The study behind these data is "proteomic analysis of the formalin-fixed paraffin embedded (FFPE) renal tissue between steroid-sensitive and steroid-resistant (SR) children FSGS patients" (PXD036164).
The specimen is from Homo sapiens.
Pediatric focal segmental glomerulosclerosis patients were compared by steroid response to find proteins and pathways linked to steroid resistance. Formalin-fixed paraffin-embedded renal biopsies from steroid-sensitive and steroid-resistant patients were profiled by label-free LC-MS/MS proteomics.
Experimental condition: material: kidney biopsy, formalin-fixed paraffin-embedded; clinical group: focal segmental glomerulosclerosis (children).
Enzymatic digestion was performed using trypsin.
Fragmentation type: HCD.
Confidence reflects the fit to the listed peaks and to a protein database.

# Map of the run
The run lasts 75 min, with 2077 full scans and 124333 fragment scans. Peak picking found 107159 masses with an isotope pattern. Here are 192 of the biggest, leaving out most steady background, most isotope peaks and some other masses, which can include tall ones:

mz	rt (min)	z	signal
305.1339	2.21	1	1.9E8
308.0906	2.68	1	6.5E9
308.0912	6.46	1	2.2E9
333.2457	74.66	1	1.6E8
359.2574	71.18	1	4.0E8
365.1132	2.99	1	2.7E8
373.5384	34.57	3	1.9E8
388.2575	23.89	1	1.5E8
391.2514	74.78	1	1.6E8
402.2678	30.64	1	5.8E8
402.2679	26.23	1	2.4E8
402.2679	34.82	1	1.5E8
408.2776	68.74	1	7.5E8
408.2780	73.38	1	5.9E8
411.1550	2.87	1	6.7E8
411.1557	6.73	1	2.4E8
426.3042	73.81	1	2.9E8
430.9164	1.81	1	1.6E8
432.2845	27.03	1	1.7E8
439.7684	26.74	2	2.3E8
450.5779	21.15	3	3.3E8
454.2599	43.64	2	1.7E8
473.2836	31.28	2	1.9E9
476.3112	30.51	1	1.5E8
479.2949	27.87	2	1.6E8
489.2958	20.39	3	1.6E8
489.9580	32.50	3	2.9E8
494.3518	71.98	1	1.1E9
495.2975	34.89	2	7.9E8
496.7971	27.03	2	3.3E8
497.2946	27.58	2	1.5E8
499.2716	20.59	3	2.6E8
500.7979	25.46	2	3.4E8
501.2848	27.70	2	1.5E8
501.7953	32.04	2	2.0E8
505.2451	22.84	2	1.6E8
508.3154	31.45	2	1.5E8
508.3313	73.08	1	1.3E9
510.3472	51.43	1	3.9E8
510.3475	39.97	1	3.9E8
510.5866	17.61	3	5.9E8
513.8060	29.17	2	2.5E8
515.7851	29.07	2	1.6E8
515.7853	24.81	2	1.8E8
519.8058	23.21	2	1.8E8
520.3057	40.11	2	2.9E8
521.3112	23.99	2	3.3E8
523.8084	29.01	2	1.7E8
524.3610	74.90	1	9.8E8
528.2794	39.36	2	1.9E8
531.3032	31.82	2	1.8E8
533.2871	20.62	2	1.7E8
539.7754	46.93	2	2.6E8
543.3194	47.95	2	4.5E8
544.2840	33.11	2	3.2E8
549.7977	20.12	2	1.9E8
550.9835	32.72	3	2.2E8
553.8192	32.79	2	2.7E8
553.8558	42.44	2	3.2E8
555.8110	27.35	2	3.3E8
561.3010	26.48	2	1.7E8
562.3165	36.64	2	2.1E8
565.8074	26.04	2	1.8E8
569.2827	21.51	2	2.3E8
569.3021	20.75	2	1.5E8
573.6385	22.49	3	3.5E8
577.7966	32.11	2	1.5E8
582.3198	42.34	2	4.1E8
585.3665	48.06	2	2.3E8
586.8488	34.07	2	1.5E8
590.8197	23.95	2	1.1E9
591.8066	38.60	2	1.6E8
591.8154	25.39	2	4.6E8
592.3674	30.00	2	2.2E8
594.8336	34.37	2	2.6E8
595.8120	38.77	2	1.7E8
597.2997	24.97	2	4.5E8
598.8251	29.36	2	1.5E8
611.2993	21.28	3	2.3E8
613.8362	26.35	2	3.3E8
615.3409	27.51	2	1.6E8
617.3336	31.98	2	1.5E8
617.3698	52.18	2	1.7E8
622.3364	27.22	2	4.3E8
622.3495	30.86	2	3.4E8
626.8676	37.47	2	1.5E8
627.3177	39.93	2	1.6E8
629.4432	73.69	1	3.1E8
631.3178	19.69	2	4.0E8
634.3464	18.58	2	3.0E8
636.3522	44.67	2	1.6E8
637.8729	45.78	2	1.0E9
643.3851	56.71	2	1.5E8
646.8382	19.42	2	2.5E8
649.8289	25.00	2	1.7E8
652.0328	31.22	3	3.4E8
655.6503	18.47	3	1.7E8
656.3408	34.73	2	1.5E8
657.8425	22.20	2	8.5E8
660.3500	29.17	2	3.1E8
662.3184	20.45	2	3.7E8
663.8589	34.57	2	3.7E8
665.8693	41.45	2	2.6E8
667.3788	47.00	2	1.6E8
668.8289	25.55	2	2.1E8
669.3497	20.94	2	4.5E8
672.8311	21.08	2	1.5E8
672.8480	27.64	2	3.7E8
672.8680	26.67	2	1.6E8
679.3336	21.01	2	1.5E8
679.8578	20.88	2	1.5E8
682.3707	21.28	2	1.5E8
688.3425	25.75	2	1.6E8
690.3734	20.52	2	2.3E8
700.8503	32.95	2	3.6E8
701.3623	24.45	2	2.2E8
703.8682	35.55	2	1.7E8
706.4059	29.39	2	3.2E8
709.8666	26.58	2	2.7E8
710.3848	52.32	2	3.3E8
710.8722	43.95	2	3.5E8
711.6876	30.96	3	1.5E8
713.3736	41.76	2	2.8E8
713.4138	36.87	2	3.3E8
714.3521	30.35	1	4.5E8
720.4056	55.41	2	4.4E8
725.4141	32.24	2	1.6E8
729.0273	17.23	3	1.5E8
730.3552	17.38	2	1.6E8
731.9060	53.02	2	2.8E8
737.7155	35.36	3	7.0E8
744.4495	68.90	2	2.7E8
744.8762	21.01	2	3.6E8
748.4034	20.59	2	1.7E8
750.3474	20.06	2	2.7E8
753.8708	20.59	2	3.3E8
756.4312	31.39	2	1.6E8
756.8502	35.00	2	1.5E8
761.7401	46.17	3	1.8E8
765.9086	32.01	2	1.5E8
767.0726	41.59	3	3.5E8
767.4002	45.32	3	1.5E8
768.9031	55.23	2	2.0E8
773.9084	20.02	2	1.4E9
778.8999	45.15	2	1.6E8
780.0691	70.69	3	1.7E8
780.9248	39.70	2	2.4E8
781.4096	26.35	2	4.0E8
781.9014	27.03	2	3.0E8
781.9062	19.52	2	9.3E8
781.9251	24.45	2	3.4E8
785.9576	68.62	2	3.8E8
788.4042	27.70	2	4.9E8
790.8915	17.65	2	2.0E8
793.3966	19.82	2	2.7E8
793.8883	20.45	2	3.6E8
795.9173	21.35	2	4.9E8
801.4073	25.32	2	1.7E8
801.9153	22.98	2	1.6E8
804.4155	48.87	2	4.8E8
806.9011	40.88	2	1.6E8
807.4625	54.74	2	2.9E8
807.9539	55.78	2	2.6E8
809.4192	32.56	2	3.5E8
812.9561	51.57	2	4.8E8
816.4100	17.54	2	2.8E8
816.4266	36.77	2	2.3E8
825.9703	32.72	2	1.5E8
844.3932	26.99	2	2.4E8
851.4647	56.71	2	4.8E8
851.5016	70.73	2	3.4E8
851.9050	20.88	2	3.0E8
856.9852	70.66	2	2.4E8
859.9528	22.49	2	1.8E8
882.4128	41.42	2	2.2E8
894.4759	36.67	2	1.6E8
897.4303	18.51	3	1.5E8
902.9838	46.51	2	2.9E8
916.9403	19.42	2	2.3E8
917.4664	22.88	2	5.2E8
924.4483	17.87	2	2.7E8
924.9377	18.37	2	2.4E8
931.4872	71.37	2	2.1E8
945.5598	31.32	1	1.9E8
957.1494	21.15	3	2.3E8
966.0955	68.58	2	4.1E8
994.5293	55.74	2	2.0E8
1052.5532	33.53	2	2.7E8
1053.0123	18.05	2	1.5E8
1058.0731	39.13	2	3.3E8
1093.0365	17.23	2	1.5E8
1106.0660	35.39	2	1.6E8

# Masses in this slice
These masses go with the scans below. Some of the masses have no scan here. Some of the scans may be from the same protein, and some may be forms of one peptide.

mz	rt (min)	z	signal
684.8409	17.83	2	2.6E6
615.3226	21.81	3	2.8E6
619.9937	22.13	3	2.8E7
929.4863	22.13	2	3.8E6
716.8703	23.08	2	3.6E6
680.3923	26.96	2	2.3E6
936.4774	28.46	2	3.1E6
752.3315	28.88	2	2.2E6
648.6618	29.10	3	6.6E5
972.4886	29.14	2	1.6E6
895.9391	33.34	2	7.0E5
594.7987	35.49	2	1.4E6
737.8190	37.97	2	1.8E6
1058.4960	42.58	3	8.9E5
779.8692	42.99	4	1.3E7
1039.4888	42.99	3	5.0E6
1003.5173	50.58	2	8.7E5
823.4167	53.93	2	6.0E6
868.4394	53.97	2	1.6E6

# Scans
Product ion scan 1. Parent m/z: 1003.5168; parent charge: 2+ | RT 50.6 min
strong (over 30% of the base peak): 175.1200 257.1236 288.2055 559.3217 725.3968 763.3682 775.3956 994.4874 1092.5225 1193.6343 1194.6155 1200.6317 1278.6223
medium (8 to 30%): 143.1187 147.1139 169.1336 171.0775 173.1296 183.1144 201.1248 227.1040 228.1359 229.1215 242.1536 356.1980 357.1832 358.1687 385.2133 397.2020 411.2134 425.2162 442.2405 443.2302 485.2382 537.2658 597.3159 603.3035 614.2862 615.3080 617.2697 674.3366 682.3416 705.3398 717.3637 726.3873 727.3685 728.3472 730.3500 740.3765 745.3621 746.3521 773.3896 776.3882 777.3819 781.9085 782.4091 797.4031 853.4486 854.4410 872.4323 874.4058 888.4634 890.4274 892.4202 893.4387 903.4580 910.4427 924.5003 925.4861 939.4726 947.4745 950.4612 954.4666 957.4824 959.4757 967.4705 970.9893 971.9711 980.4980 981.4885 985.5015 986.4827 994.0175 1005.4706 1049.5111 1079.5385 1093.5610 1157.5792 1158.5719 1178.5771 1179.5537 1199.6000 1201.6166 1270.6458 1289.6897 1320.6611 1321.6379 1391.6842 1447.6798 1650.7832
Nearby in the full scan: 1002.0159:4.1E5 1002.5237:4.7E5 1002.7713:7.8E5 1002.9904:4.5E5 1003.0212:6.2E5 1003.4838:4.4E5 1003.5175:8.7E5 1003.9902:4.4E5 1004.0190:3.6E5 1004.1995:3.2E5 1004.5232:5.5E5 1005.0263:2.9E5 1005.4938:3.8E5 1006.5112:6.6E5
Candidates, best first:
* VTQDE[Methyl]LKEVFEDAAEIR (65%)
* VTQDELK[Methyl]EVFEDAAEIR (10%)
* VTQD[Methyl]ELKEVFEDAAEIR (5%)
* something else (20%)
Protein: Nucleolin (NCL, P19338)
Marked peaks for the leading candidate:
y1 175.12
y2 288.21
y5 559.32
y6 674.34
y8 950.46
y9 1049.51
y10 1178.58
y13 2+ 781.91
y15 2+ 903.46
b2 201.12
b8 957.48
b12 1447.68
y13-NH3 2+ 773.39
b2-H2O 183.11
b6-H2O 682.34
b8-H2O 939.47
a2 173.13
precursor-H2O 2+ 994.49
y13 2+ 13C 782.41

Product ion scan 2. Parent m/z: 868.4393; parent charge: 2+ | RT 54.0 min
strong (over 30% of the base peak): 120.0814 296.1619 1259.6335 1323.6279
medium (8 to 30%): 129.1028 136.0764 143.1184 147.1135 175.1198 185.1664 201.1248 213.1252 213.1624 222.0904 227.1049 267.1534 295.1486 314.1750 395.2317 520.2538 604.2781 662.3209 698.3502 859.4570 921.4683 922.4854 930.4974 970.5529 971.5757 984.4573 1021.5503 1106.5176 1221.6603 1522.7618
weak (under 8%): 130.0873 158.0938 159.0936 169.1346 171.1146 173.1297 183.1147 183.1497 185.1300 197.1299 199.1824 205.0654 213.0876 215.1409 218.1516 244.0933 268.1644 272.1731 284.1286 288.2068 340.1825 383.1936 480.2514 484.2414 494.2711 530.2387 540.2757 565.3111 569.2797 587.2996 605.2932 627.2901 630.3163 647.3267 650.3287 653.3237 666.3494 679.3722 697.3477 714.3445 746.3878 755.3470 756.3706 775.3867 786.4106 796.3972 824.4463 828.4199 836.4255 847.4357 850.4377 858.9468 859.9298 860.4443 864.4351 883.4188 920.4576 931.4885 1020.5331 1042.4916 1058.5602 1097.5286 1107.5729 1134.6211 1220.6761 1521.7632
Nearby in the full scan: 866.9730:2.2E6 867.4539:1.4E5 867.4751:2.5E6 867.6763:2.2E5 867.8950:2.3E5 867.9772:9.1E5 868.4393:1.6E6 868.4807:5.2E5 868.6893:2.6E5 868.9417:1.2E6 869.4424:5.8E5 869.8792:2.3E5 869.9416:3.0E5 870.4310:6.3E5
Candidates, best first:
* [Formyl]-ALTVPELTQQM[Oxidation]FDAK (80%)
* something else (20%)
Protein: Tubulin beta-4B chain (TUBB4B, P68371) (or a close relative), if the peptide is right
Marked peaks:
y1 147.11
y2 218.15
y4 480.25
y5 627.29
y6 755.35
y7 883.42
y8 984.46
y9 1097.53
y11 1323.63
y11 2+ 662.32
b2 213.13
b3 314.18
y1-H2O 129.10
y1-NH3 130.09
y2-NH3 201.12
y8-CH4SO 920.46
y9-H2O 2+ 540.28
y10-NH3 2+ 605.29
y11-CH4SO 1259.63
y11-H2O 2+ 653.32
b3-H2O 296.16
b4-H2O 395.23
a2 185.13
precursor-NH3 2+ 859.93
F immonium 120.08

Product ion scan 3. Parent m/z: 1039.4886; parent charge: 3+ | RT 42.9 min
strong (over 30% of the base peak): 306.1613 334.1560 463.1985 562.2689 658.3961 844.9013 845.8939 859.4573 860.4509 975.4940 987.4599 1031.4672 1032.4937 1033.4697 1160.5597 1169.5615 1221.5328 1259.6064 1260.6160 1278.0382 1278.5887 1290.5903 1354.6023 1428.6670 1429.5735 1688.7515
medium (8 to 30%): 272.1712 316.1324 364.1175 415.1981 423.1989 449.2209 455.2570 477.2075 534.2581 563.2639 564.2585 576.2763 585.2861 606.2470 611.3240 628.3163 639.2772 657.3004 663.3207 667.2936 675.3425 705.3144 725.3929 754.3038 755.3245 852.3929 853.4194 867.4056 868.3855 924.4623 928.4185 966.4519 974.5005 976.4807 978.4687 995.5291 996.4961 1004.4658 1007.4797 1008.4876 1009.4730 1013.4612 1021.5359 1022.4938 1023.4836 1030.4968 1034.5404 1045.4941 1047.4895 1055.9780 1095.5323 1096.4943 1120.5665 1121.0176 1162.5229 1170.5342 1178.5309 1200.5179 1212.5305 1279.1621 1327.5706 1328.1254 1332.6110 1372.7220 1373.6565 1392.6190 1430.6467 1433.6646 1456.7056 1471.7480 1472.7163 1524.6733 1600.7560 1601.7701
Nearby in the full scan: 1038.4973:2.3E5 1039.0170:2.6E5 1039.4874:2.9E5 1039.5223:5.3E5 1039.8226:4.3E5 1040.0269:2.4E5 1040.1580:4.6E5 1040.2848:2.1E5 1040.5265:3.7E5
Candidates, best first:
* FWEVISDEHGIDPTGTYHGDSDLQLER (99%)
Protein: Tubulin beta-4B chain (TUBB4B, P68371) (or a close relative)
Marked peaks:
y5 658.40
y7 860.45
y9 1032.49
y10 1169.56
y10 2+ 585.29
y11 1332.61
y12 1433.66
y15 2+ 844.90
y18 2+ 987.46
y19 2+ 1055.98
y22 2+ 1221.53
b2 334.16
b3 463.20
b4 562.27
b5 675.34
b10 1200.52
b11 2+ 657.30
b12 1428.67
y10-H2O 2+ 576.28
y18-H2O 2+ 978.47
y19-NH3 2+ 1047.49
y22-H2O 2+ 1212.53
b9-H2O 2+ 563.26
a2 306.16
precursor-H2O 3+ 1033.47
internal WEV 415.20
internal HGID 423.20

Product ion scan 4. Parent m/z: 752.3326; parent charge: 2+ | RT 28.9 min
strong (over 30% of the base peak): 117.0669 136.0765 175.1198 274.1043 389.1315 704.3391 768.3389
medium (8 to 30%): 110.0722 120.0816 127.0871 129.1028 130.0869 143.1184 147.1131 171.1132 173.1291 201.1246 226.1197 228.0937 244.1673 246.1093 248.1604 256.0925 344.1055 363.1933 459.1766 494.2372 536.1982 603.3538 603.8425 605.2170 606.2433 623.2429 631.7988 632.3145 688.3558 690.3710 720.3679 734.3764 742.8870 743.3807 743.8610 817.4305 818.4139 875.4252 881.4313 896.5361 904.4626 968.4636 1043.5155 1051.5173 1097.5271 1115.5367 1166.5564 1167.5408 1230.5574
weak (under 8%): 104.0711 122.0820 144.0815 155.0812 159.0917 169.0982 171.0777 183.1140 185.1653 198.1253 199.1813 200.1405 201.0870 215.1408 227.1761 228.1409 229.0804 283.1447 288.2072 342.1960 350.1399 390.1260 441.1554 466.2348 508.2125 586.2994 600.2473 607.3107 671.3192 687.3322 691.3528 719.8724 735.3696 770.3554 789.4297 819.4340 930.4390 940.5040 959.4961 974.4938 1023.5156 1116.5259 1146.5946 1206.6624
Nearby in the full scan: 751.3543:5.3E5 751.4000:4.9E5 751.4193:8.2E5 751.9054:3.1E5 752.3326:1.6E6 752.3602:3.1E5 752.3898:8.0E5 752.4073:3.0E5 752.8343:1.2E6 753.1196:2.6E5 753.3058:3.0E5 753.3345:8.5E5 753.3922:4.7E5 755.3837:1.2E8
Candidates, best first:
* [Carbamidomethyl]-SEDFSLPAYM[Oxidation]DR (65%)
* SE[Carbamidomethyl]DFSLPAYM[Oxidation]DR (5%)
* something else (30%)
Protein: Cytochrome c oxidase subunit 4 isoform 1, mitochondrial (COX4I1, P13073), if the peptide is right
Marked peaks for the leading candidate:
y1 175.12
y4 600.25
y6 768.34
y7 881.43
y8 968.46
y9 1115.54
y10 1230.56
b2 274.10
b3 389.13
b4 536.20
b5 623.24
y6-CH4SO 704.34
y7-CH4SO 817.43
y8-CH4SO 904.46
y9-H2O 1097.53
y10-CH4SO 1166.56
b2-H2O 256.09
b5-H2O 605.22
a1 117.07
a2 246.11
F immonium 120.08
Y immonium 136.08

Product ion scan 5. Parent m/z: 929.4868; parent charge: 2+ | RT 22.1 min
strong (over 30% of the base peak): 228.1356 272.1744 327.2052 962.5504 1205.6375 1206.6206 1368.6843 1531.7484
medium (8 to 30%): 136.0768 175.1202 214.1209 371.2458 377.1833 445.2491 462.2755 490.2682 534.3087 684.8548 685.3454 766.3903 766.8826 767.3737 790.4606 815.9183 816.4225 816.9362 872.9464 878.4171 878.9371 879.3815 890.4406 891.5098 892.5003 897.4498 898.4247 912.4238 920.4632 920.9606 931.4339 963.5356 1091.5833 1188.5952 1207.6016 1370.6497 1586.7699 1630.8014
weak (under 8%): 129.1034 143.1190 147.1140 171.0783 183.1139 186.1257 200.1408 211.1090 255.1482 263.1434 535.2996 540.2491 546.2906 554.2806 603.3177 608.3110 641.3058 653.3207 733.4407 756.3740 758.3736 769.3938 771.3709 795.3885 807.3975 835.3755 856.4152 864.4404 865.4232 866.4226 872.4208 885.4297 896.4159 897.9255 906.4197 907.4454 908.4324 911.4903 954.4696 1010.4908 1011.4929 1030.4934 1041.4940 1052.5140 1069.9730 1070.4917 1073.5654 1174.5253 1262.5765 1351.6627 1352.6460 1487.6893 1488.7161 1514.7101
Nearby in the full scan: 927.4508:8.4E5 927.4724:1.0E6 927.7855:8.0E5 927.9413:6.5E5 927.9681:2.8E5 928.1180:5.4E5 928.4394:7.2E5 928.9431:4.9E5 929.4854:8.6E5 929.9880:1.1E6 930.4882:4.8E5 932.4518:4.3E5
Candidates, best first:
* INVYYNEATGGK[Methyl]YVPR (85%)
* something else (15%)
Protein: Tubulin beta-4B chain (TUBB4B, P68371)
Marked peaks:
y1 175.12
y2 272.17
y3 371.25
y4 534.31
y6 733.44
y7 790.46
y8 891.51
y9 962.55
y10 1091.58
y10 2+ 546.29
y11 1205.64
y11 2+ 603.32
y12 1368.68
y12 2+ 684.85
y13 1531.75
y13 2+ 766.39
y14 1630.80
y14 2+ 815.92
y15 2+ 872.95
b2 228.14
b3 327.21
b4 490.27
b5 653.32
b6 767.37
b7 896.42
b13 1487.69
b14 1586.77
y2-NH3 255.15
y10-H2O 1073.57
y11-NH3 1188.60
y12-NH3 1351.66
y13-NH3 1514.71
y14-NH3 2+ 807.40
b2-NH3 211.11
b7-H2O 878.42
b7-NH3 879.38
a2 200.14
a4 462.28
precursor-H2O 2+ 920.46
precursor-NH3 2+ 920.96
internal NV-CO 186.13
internal NV 214.12
internal NVY 377.18
internal NVYY 540.25
Y immonium 136.08
y14 2+ 13C 816.42

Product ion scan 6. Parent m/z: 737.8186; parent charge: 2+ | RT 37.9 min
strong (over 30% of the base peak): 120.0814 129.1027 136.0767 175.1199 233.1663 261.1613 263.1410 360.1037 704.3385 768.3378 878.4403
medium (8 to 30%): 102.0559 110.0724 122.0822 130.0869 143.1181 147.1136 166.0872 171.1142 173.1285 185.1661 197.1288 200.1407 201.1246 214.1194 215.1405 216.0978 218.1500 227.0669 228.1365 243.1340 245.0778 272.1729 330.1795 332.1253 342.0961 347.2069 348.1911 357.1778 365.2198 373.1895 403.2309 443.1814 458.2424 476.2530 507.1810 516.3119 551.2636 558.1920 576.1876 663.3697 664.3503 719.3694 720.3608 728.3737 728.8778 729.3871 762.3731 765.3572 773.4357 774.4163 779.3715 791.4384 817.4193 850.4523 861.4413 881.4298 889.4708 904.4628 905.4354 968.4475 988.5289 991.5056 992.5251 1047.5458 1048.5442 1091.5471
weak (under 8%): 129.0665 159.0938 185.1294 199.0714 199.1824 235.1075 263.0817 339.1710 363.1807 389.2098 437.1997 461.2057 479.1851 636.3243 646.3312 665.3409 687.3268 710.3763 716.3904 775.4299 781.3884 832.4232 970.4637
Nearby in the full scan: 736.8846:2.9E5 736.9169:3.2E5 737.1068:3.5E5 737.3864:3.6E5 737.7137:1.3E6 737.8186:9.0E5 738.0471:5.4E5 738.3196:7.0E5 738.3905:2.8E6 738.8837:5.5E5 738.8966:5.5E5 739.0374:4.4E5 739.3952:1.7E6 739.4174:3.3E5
Candidates, best first:
* [Formyl]-SEDFSLPAYM[Oxidation]DR (70%)
* [Formyl]-SEDFSLP[Oxidation]AYMDR (10%)
* S[Formyl]EDFSLPAYM[Oxidation]DR (5%)
* something else (15%)
Protein: Cytochrome c oxidase subunit 4 isoform 1, mitochondrial (COX4I1, P13073)
Marked peaks for the leading candidate:
y1 175.12
y6 768.34
y7 881.43
y8 968.45
b2 245.08
b3 360.10
b4 507.18
y6-CH4SO 704.34
y7-CH4SO 817.42
b2-H2O 227.07
b3-H2O 342.10
b5-H2O 576.19
internal FSL 348.19
E immonium 102.06
F immonium 120.08
Y immonium 136.08

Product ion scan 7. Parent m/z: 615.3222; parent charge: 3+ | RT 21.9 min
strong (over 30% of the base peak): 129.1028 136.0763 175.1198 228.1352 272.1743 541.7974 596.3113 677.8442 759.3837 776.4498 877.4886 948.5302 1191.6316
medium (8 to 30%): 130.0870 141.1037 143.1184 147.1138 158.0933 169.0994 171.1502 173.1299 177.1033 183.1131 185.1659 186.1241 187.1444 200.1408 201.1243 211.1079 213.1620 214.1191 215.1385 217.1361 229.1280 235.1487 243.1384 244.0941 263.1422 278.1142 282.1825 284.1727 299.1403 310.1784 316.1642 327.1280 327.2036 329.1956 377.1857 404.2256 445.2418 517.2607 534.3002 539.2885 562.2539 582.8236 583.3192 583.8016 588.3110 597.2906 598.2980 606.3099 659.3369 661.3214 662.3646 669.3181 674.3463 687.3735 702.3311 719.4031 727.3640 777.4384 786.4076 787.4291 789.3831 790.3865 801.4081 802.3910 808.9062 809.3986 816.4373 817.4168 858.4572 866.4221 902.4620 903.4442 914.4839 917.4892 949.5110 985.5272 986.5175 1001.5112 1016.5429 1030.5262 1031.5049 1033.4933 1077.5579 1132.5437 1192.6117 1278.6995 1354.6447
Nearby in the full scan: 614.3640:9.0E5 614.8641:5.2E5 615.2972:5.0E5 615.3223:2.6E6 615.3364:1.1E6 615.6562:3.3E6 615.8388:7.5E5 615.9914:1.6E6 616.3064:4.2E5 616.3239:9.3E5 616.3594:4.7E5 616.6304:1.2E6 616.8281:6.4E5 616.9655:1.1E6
Relative to scan 5, the neutral mass is about 14.01 Da lighter. The peaks in common include that scan's b2, b3, y1, y2 and y4. Moved by the same mass, divided by the ion's charge: that scan's y7 to 776.45, y8 to 877.49, y9 to 948.53, y10 to 1077.56, y10 2+ to 539.29.
Candidates, best first:
* INVYYNEATGGKYVPR (99%)
Protein: Tubulin beta-4B chain (TUBB4B, P68371)
Marked peaks:
y1 175.12
y2 272.17
y3 2+ 186.12
y4 534.30
y7 776.45
y8 877.49
y9 948.53
y10 1077.56
y10 2+ 539.29
y11 1191.63
y11 2+ 596.31
y12 2+ 677.84
y13 2+ 759.38
y14 2+ 808.91
b2 228.14
b3 327.20
y1-NH3 158.09
y12-NH3 2+ 669.32
b2-NH3 211.11
b3-NH3 310.18
a2 200.14
internal NVY 377.19
Y immonium 136.08

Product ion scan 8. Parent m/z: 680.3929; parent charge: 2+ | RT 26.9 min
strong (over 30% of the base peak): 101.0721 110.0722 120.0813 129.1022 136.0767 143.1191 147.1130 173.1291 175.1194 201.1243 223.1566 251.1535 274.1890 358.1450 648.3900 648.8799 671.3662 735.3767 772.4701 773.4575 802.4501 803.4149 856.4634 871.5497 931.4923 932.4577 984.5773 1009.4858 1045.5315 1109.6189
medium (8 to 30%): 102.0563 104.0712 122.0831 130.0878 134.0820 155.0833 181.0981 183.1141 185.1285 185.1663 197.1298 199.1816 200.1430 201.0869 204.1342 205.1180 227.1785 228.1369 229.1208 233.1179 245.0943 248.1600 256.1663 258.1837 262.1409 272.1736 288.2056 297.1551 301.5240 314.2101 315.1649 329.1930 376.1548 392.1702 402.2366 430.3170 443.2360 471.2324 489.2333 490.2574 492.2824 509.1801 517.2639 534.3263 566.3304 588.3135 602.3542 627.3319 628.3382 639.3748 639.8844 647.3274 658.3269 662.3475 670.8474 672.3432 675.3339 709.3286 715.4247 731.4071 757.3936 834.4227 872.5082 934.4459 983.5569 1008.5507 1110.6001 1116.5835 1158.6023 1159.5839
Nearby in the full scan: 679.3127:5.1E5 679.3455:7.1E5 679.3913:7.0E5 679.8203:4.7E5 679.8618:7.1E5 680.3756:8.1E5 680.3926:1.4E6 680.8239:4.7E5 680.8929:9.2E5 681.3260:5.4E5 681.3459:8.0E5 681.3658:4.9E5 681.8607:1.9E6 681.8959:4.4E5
Candidates, best first:
* EVM[Oxidation]LVGIGDK[Methyl]IR (90%)
Protein: ATP synthase F(1) complex subunit gamma, mitochondrial (ATP5F1C, P36542)
Marked peaks:
y1 175.12
y2 288.21
y3 430.32
y5 602.35
y7 772.47
y8 871.55
y10 2+ 566.33
b2 229.12
b3 376.15
b4 489.23
b5 588.31
b3-H2O 358.15
b4-H2O 471.23
a1 102.06
a2 201.12
precursor-CH4SO 2+ 648.39
internal GIG 228.14
internal GDK[Methyl] 315.16

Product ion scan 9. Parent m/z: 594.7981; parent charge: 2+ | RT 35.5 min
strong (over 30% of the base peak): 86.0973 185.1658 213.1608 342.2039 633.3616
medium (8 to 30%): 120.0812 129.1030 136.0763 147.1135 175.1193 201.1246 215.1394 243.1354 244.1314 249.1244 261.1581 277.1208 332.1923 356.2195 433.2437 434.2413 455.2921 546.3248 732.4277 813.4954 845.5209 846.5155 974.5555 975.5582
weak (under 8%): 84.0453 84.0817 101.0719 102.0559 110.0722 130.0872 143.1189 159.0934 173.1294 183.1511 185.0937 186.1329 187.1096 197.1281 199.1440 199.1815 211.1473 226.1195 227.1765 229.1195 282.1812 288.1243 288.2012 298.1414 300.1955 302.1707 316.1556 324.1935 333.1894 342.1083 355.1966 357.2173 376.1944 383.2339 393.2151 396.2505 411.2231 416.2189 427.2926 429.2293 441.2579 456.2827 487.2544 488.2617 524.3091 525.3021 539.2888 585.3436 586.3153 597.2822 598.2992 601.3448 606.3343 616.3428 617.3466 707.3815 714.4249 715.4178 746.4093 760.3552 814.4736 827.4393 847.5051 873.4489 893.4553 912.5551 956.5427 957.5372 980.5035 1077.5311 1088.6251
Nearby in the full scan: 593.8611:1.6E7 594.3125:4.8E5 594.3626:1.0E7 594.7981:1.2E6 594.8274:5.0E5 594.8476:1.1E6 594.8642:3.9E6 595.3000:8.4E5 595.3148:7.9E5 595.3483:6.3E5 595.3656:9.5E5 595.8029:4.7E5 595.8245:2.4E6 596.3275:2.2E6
Candidates, best first:
* [Formyl]-SISLYYTGEK (50%)
* something else (50%)
Protein: Nucleolin (NCL, P19338), if the peptide is right
Marked peaks:
y1 147.11
y5 597.28
y6 760.36
y7 873.45
b2 229.12
b3 316.16
b4 429.23
y1-H2O 129.10
y1-NH3 130.09
y4-H2O 416.22
b3-H2O 298.14
b4-H2O 411.22
a2 201.12
E-H2O immonium 84.05
K-NH3 immonium 84.08
L/I immonium 86.10
E immonium 102.06
Y immonium 136.08

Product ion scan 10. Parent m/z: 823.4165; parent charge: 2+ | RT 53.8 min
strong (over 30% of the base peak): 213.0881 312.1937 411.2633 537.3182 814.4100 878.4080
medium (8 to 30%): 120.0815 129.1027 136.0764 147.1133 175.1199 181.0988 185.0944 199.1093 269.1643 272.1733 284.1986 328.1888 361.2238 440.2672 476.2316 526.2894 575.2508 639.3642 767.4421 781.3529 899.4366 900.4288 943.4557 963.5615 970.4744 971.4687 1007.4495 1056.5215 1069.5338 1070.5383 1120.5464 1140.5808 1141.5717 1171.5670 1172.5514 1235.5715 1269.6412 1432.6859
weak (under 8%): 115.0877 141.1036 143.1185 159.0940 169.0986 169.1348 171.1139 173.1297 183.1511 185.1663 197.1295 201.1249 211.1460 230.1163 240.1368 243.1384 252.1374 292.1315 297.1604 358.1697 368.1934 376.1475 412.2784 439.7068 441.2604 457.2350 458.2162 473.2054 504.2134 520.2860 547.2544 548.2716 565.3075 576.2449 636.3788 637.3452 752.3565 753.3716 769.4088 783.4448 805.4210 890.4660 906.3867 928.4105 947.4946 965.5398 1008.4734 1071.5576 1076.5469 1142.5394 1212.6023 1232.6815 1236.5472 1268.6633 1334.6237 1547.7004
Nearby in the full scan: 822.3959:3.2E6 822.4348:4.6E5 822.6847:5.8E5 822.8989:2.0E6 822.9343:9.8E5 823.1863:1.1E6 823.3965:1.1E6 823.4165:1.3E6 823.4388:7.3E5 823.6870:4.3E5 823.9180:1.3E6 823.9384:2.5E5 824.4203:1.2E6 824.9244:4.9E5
Candidates, best first:
* [Formyl]-AVLVDLEPGTM[Oxidation]DSVR (65%)
* [Formyl]-AVLVDLEP[Oxidation]GTMDSVR (20%)
Protein: Tubulin beta-4B chain (TUBB4B, P68371) (or a close relative)
Marked peaks for the leading candidate:
y1 175.12
y3 361.22
y7 781.35
y8 878.41
y8 2+ 439.71
y9 1007.45
y10 1120.55
y11 1235.57
y12 1334.62
b2 199.11
b3 312.19
b4 411.26
b5 526.29
b6 639.36
y9-CH4SO 943.46
y11-CH4SO 1171.57
b2-H2O 181.10
a2 171.11
a3 284.20
precursor-H2O 2+ 814.41
internal LVD 328.19
internal VDLE 457.24

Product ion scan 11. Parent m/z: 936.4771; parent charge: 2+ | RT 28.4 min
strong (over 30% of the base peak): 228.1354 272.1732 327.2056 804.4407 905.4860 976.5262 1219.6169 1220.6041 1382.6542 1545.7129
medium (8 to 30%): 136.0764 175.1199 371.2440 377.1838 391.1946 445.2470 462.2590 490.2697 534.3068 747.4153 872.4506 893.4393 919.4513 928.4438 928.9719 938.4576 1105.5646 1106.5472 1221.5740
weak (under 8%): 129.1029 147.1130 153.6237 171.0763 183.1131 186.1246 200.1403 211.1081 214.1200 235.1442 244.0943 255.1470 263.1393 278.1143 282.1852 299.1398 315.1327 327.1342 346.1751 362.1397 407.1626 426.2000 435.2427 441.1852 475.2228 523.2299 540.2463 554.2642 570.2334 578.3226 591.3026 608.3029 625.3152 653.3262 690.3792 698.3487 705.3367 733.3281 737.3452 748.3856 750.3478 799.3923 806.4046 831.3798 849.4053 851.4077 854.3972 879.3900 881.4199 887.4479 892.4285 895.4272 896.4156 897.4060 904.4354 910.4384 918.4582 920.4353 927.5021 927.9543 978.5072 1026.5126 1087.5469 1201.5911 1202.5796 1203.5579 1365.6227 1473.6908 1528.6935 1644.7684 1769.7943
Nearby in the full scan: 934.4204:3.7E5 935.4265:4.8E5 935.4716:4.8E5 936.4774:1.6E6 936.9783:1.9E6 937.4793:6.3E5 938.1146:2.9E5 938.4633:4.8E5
Relative to scan 7, the neutral mass is about 27.99 Da heavier. Shared peaks include that scan's b2, b3, y1, y2 and y4. Moved by the same mass: scan 7's y7 to 804.44, y8 to 905.49, y9 to 976.53, y10 to 1105.56, y11 to 1219.62.
Candidates, best first:
* INVYYNEATGGK[Formyl]YVPR (90%)
Protein: Tubulin beta-4B chain (TUBB4B, P68371)
Marked peaks:
y1 175.12
y2 272.17
y3 371.24
y4 534.31
y6 747.42
y7 804.44
y8 905.49
y9 976.53
y10 1105.56
y11 1219.62
y12 1382.65
y13 1545.71
b2 228.14
b3 327.21
b4 490.27
b5 653.33
b7 896.42
b15 2+ 849.41
y2-NH3 255.15
y10-H2O 1087.55
y11-H2O 1201.59
y11-NH3 1202.58
y12-NH3 1365.62
y13-NH3 1528.69
b2-NH3 211.11
b6-NH3 750.35
b7-NH3 879.39
a2 200.14
precursor-NH3 2+ 927.95
internal NV-CO 186.12
internal NV 214.12
internal VY-CO 235.14
internal NE 244.09
internal VY 263.14
internal YN 278.11
internal YY-CO 299.14
internal NEA 315.13
internal YY 327.13
internal NVY 377.18
internal NVYY 540.25
Y immonium 136.08

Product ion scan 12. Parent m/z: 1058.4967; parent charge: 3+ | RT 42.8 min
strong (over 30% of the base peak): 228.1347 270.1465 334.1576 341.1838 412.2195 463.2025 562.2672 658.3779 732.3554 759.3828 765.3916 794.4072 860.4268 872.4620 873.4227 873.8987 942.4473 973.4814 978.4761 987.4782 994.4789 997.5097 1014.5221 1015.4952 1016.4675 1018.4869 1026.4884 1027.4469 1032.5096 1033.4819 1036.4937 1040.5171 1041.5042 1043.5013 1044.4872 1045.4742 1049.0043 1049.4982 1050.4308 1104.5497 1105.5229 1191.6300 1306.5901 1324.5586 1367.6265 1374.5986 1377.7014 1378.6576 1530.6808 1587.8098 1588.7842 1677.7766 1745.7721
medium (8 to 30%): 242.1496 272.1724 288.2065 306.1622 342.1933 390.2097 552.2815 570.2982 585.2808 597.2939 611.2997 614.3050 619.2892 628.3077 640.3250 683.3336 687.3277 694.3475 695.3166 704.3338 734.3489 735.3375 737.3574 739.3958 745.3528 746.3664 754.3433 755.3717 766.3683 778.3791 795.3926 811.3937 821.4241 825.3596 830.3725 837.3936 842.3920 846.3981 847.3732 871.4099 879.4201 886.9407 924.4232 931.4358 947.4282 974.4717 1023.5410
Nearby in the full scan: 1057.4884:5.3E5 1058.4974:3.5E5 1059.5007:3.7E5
Candidates, best first:
* FWEVISDEHGIDPTGTYH[Carbamidomethyl]GDSDLQLER (20%)
* FWEVISDEH[Carbamidomethyl]GIDPTGTYHGDSDLQLER (5%)
* something else (75%)
Protein: Tubulin beta-4B chain (TUBB4B, P68371) (or a close relative), if the peptide is right
Marked peaks for the leading candidate:
y5 658.38
y9 1032.51
y11 2+ 695.32
y15 2+ 873.42
y17 2+ 987.48
y23 2+ 1306.59
b2 334.16
b3 463.20
b4 562.27
b15 2+ 842.39
y9-NH3 1015.50
y13-NH3 1530.68
y17-H2O 2+ 978.48
b13-H2O 2+ 754.34
a2 306.16

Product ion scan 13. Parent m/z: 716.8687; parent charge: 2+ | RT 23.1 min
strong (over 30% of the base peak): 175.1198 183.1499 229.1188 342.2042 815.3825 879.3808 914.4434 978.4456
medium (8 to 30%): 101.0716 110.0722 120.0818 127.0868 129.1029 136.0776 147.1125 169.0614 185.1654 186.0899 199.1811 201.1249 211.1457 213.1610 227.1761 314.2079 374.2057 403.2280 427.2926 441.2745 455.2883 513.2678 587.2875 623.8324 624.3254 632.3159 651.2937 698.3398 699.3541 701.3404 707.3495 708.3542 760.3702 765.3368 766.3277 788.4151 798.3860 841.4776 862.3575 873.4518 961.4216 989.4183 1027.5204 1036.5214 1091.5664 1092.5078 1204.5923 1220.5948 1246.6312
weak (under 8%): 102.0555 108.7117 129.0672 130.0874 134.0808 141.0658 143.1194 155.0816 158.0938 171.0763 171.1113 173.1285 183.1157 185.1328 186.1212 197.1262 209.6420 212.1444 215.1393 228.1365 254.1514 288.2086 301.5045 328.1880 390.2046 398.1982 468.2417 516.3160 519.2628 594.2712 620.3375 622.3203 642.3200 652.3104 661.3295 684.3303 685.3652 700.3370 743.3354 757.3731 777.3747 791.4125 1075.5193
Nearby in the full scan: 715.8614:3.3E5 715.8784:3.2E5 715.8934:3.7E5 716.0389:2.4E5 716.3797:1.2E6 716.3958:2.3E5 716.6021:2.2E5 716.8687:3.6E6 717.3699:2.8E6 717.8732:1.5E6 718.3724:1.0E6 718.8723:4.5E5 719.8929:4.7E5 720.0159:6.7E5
Candidates, best first:
* IDILVNNGGM[Oxidation]SQR (99%)
Protein: Dehydrogenase/reductase SDR family member 7 (DHRS7, Q9Y394)
Marked peaks:
y1 175.12
y3 390.20
y5 594.27
y6 651.29
y7 765.34
y8 879.38
y9 978.45
b2 229.12
b3 342.20
b4 455.29
y1-NH3 158.09
y7-CH4SO 701.34
y8-CH4SO 815.38
y8-NH3 862.36
y9-CH4SO 914.44
y9-NH3 961.42
a2 201.12
a3 314.21
a4 427.29
precursor-NH3 2+ 708.35
internal DILV 441.27
Q immonium 101.07

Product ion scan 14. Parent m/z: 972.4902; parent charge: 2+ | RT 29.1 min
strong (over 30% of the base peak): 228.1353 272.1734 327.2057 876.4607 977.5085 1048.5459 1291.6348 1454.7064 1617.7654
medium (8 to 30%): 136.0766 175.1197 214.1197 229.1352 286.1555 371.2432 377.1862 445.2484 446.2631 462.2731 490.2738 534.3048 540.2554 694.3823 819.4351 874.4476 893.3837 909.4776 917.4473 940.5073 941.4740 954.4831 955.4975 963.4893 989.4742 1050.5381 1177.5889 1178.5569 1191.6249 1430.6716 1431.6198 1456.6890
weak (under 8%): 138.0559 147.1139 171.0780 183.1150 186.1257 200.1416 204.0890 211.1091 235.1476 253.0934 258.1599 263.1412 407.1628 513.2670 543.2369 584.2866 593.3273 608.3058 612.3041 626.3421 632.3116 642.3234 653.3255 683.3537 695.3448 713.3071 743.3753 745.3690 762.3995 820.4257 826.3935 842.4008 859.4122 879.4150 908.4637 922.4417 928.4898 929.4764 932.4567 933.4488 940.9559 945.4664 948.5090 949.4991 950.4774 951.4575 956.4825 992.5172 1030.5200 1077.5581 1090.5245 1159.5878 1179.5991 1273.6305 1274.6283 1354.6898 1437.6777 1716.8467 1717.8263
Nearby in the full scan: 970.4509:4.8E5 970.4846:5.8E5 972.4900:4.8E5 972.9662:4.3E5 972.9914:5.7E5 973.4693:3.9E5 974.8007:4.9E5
Against scan 7, the neutral mass is about 100.02 Da heavier. The peaks in common include scan 7's b2, b3, y1, y2 and y4. Moved by the same mass: that scan's y7 to 876.46, y8 to 977.51, y9 to 1048.55, y10 to 1177.59, y11 to 1291.63.
Candidates, best first:
* INVYYNEATGGK[Succinyl]YVPR (90%)
Protein: Tubulin beta-4B chain (TUBB4B, P68371)
Marked peaks:
y1 175.12
y2 272.17
y3 371.24
y4 534.30
y6 819.44
y7 876.46
y8 977.51
y9 1048.55
y10 1177.59
y11 1291.63
y12 1454.71
y13 1617.77
y14 1716.85
b2 228.14
b3 327.21
b4 490.27
b5 653.33
y10-H2O 1159.59
y11-H2O 1273.63
y12-NH3 1437.68
b2-NH3 211.11
a2 200.14
a4 462.27
precursor-H2O 2+ 963.49
internal NV-CO 186.13
internal NV 214.12
internal VY 263.14
internal NVY 377.19
Y immonium 136.08
y11-H2O 13C 1274.63

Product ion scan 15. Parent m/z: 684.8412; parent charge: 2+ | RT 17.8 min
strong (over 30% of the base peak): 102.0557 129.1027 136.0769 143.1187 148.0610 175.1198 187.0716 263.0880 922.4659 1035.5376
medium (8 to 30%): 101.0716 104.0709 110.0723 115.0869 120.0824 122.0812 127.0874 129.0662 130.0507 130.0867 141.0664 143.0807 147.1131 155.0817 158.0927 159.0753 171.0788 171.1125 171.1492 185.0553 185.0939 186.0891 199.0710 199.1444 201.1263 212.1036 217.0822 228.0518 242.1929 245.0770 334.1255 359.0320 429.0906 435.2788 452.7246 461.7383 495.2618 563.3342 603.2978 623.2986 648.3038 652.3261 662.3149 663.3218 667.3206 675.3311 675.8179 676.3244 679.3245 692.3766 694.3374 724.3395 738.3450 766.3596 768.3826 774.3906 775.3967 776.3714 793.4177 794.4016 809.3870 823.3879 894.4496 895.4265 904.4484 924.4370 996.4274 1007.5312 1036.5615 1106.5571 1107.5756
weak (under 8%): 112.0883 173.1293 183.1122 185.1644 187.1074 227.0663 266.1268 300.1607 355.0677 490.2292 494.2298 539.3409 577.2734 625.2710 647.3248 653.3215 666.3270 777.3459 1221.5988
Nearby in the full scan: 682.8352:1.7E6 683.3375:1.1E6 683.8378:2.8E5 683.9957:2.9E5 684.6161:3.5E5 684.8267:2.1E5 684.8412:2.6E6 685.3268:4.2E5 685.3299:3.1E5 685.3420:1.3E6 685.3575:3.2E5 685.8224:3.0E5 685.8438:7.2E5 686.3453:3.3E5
Candidates, best first:
* VVVHQETEIADE (99%)
Protein: Protein 4.1 (EPB41, P11171)
Marked peaks:
y1 148.06
y2 263.09
y3 334.13
b2 199.14
b4 435.28
b5 563.33
b6 692.38
b7 793.42
b8 922.47
b8 2+ 461.74
b9 1035.54
b11 1221.60
y1-H2O 130.05
y2-H2O 245.08
b7-H2O 775.40
b8-H2O 904.45
b8-H2O 2+ 452.72
a2 171.15
precursor-NH3 2+ 676.32
Q immonium 101.07
E immonium 102.06
H immonium 110.07

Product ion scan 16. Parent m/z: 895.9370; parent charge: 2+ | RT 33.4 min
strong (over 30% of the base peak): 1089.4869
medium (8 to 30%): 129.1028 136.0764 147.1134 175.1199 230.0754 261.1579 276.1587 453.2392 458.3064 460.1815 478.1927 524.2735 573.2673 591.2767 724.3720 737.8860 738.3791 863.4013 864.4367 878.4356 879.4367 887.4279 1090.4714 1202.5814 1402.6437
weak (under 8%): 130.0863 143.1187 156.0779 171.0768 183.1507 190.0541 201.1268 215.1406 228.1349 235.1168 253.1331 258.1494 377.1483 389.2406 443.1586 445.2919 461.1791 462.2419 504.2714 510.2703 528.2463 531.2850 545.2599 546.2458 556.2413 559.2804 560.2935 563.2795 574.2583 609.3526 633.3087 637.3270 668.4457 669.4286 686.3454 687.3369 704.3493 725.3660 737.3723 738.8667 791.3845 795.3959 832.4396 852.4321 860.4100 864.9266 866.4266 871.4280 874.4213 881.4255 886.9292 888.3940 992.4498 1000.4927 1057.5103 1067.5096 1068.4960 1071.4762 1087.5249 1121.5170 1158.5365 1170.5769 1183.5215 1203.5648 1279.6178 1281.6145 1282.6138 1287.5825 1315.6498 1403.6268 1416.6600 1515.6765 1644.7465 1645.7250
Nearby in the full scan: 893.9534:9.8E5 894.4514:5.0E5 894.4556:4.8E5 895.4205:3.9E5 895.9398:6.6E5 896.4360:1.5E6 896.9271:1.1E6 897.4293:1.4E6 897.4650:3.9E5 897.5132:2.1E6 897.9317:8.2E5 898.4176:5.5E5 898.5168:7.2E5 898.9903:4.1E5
Candidates, best first:
* K[Methyl]FGYVDFESAEDLEK (80%)
* something else (20%)
Protein: Nucleolin (NCL, P19338), if the peptide is right
Marked peaks:
y1 147.11
y2 276.16
y3 389.24
y4 504.27
y5 633.31
y6 704.35
y7 791.38
y9 1067.51
b4 510.27
b6 724.37
b7 871.43
b8 1000.49
b9 1087.52
b10 1158.54
b11 1287.58
b12 1402.64
b13 1515.68
b14 1644.75
y1-H2O 129.10
y1-NH3 130.09
y2-H2O 258.15
y6-H2O 686.35
precursor-H2O 2+ 886.93
precursor-NH3 2+ 887.43
Y immonium 136.08

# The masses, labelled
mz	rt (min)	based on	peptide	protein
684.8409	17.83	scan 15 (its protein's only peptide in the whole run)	VVVHQETEIADE	EPB41 (rests on one peptide)
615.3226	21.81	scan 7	INVYYNEATGGKYVPR	TUBB4B
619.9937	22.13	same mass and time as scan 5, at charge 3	INVYYNEATGGK[Methyl]YVPR	TUBB4B
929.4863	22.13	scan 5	INVYYNEATGGK[Methyl]YVPR	TUBB4B
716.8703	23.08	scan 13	IDILVNNGGM[Oxidation]SQR	DHRS7
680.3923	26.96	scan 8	EVM[Oxidation]LVGIGDK[Methyl]IR	ATP5F1C
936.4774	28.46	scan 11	INVYYNEATGGK[Formyl]YVPR	TUBB4B
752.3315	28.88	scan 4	[Carbamidomethyl]-SEDFSLPAYM[Oxidation]DR (uncertain)	COX4I1, if the peptide is right
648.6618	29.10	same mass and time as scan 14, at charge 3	INVYYNEATGGK[Succinyl]YVPR	TUBB4B
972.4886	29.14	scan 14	INVYYNEATGGK[Succinyl]YVPR	TUBB4B
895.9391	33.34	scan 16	K[Methyl]FGYVDFESAEDLEK (uncertain)	NCL, if the peptide is right
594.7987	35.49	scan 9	[Formyl]-SISLYYTGEK (uncertain)	NCL, if the peptide is right
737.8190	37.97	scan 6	[Formyl]-SEDFSLPAYM[Oxidation]DR (site uncertain)	COX4I1
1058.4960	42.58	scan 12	FWEVISDEHGIDPTGTYH[Carbamidomethyl]GDSDLQLER (only a guess)	TUBB4B (or a close relative), if the peptide is right
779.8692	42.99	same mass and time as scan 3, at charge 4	FWEVISDEHGIDPTGTYHGDSDLQLER	TUBB4B (or a close relative)
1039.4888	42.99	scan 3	FWEVISDEHGIDPTGTYHGDSDLQLER	TUBB4B (or a close relative)
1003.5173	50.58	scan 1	VTQDE[Methyl]LKEVFEDAAEIR (site uncertain)	NCL
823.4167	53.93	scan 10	[Formyl]-AVLVDLEPGTM[Oxidation]DSVR (site uncertain)	TUBB4B (or a close relative)
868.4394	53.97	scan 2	[Formyl]-ALTVPELTQQM[Oxidation]FDAK (uncertain)	TUBB4B (or a close relative), if the peptide is right

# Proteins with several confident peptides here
- Scans 3, 5, 7, 10, 11 and 14: 3 peptides of Tubulin beta-4B chain (TUBB4B, P68371). These scans cover residues 20-77 of its 445 residues. 2 of the peptides could also come from a close relative. Scans 2 and 12 may belong here too.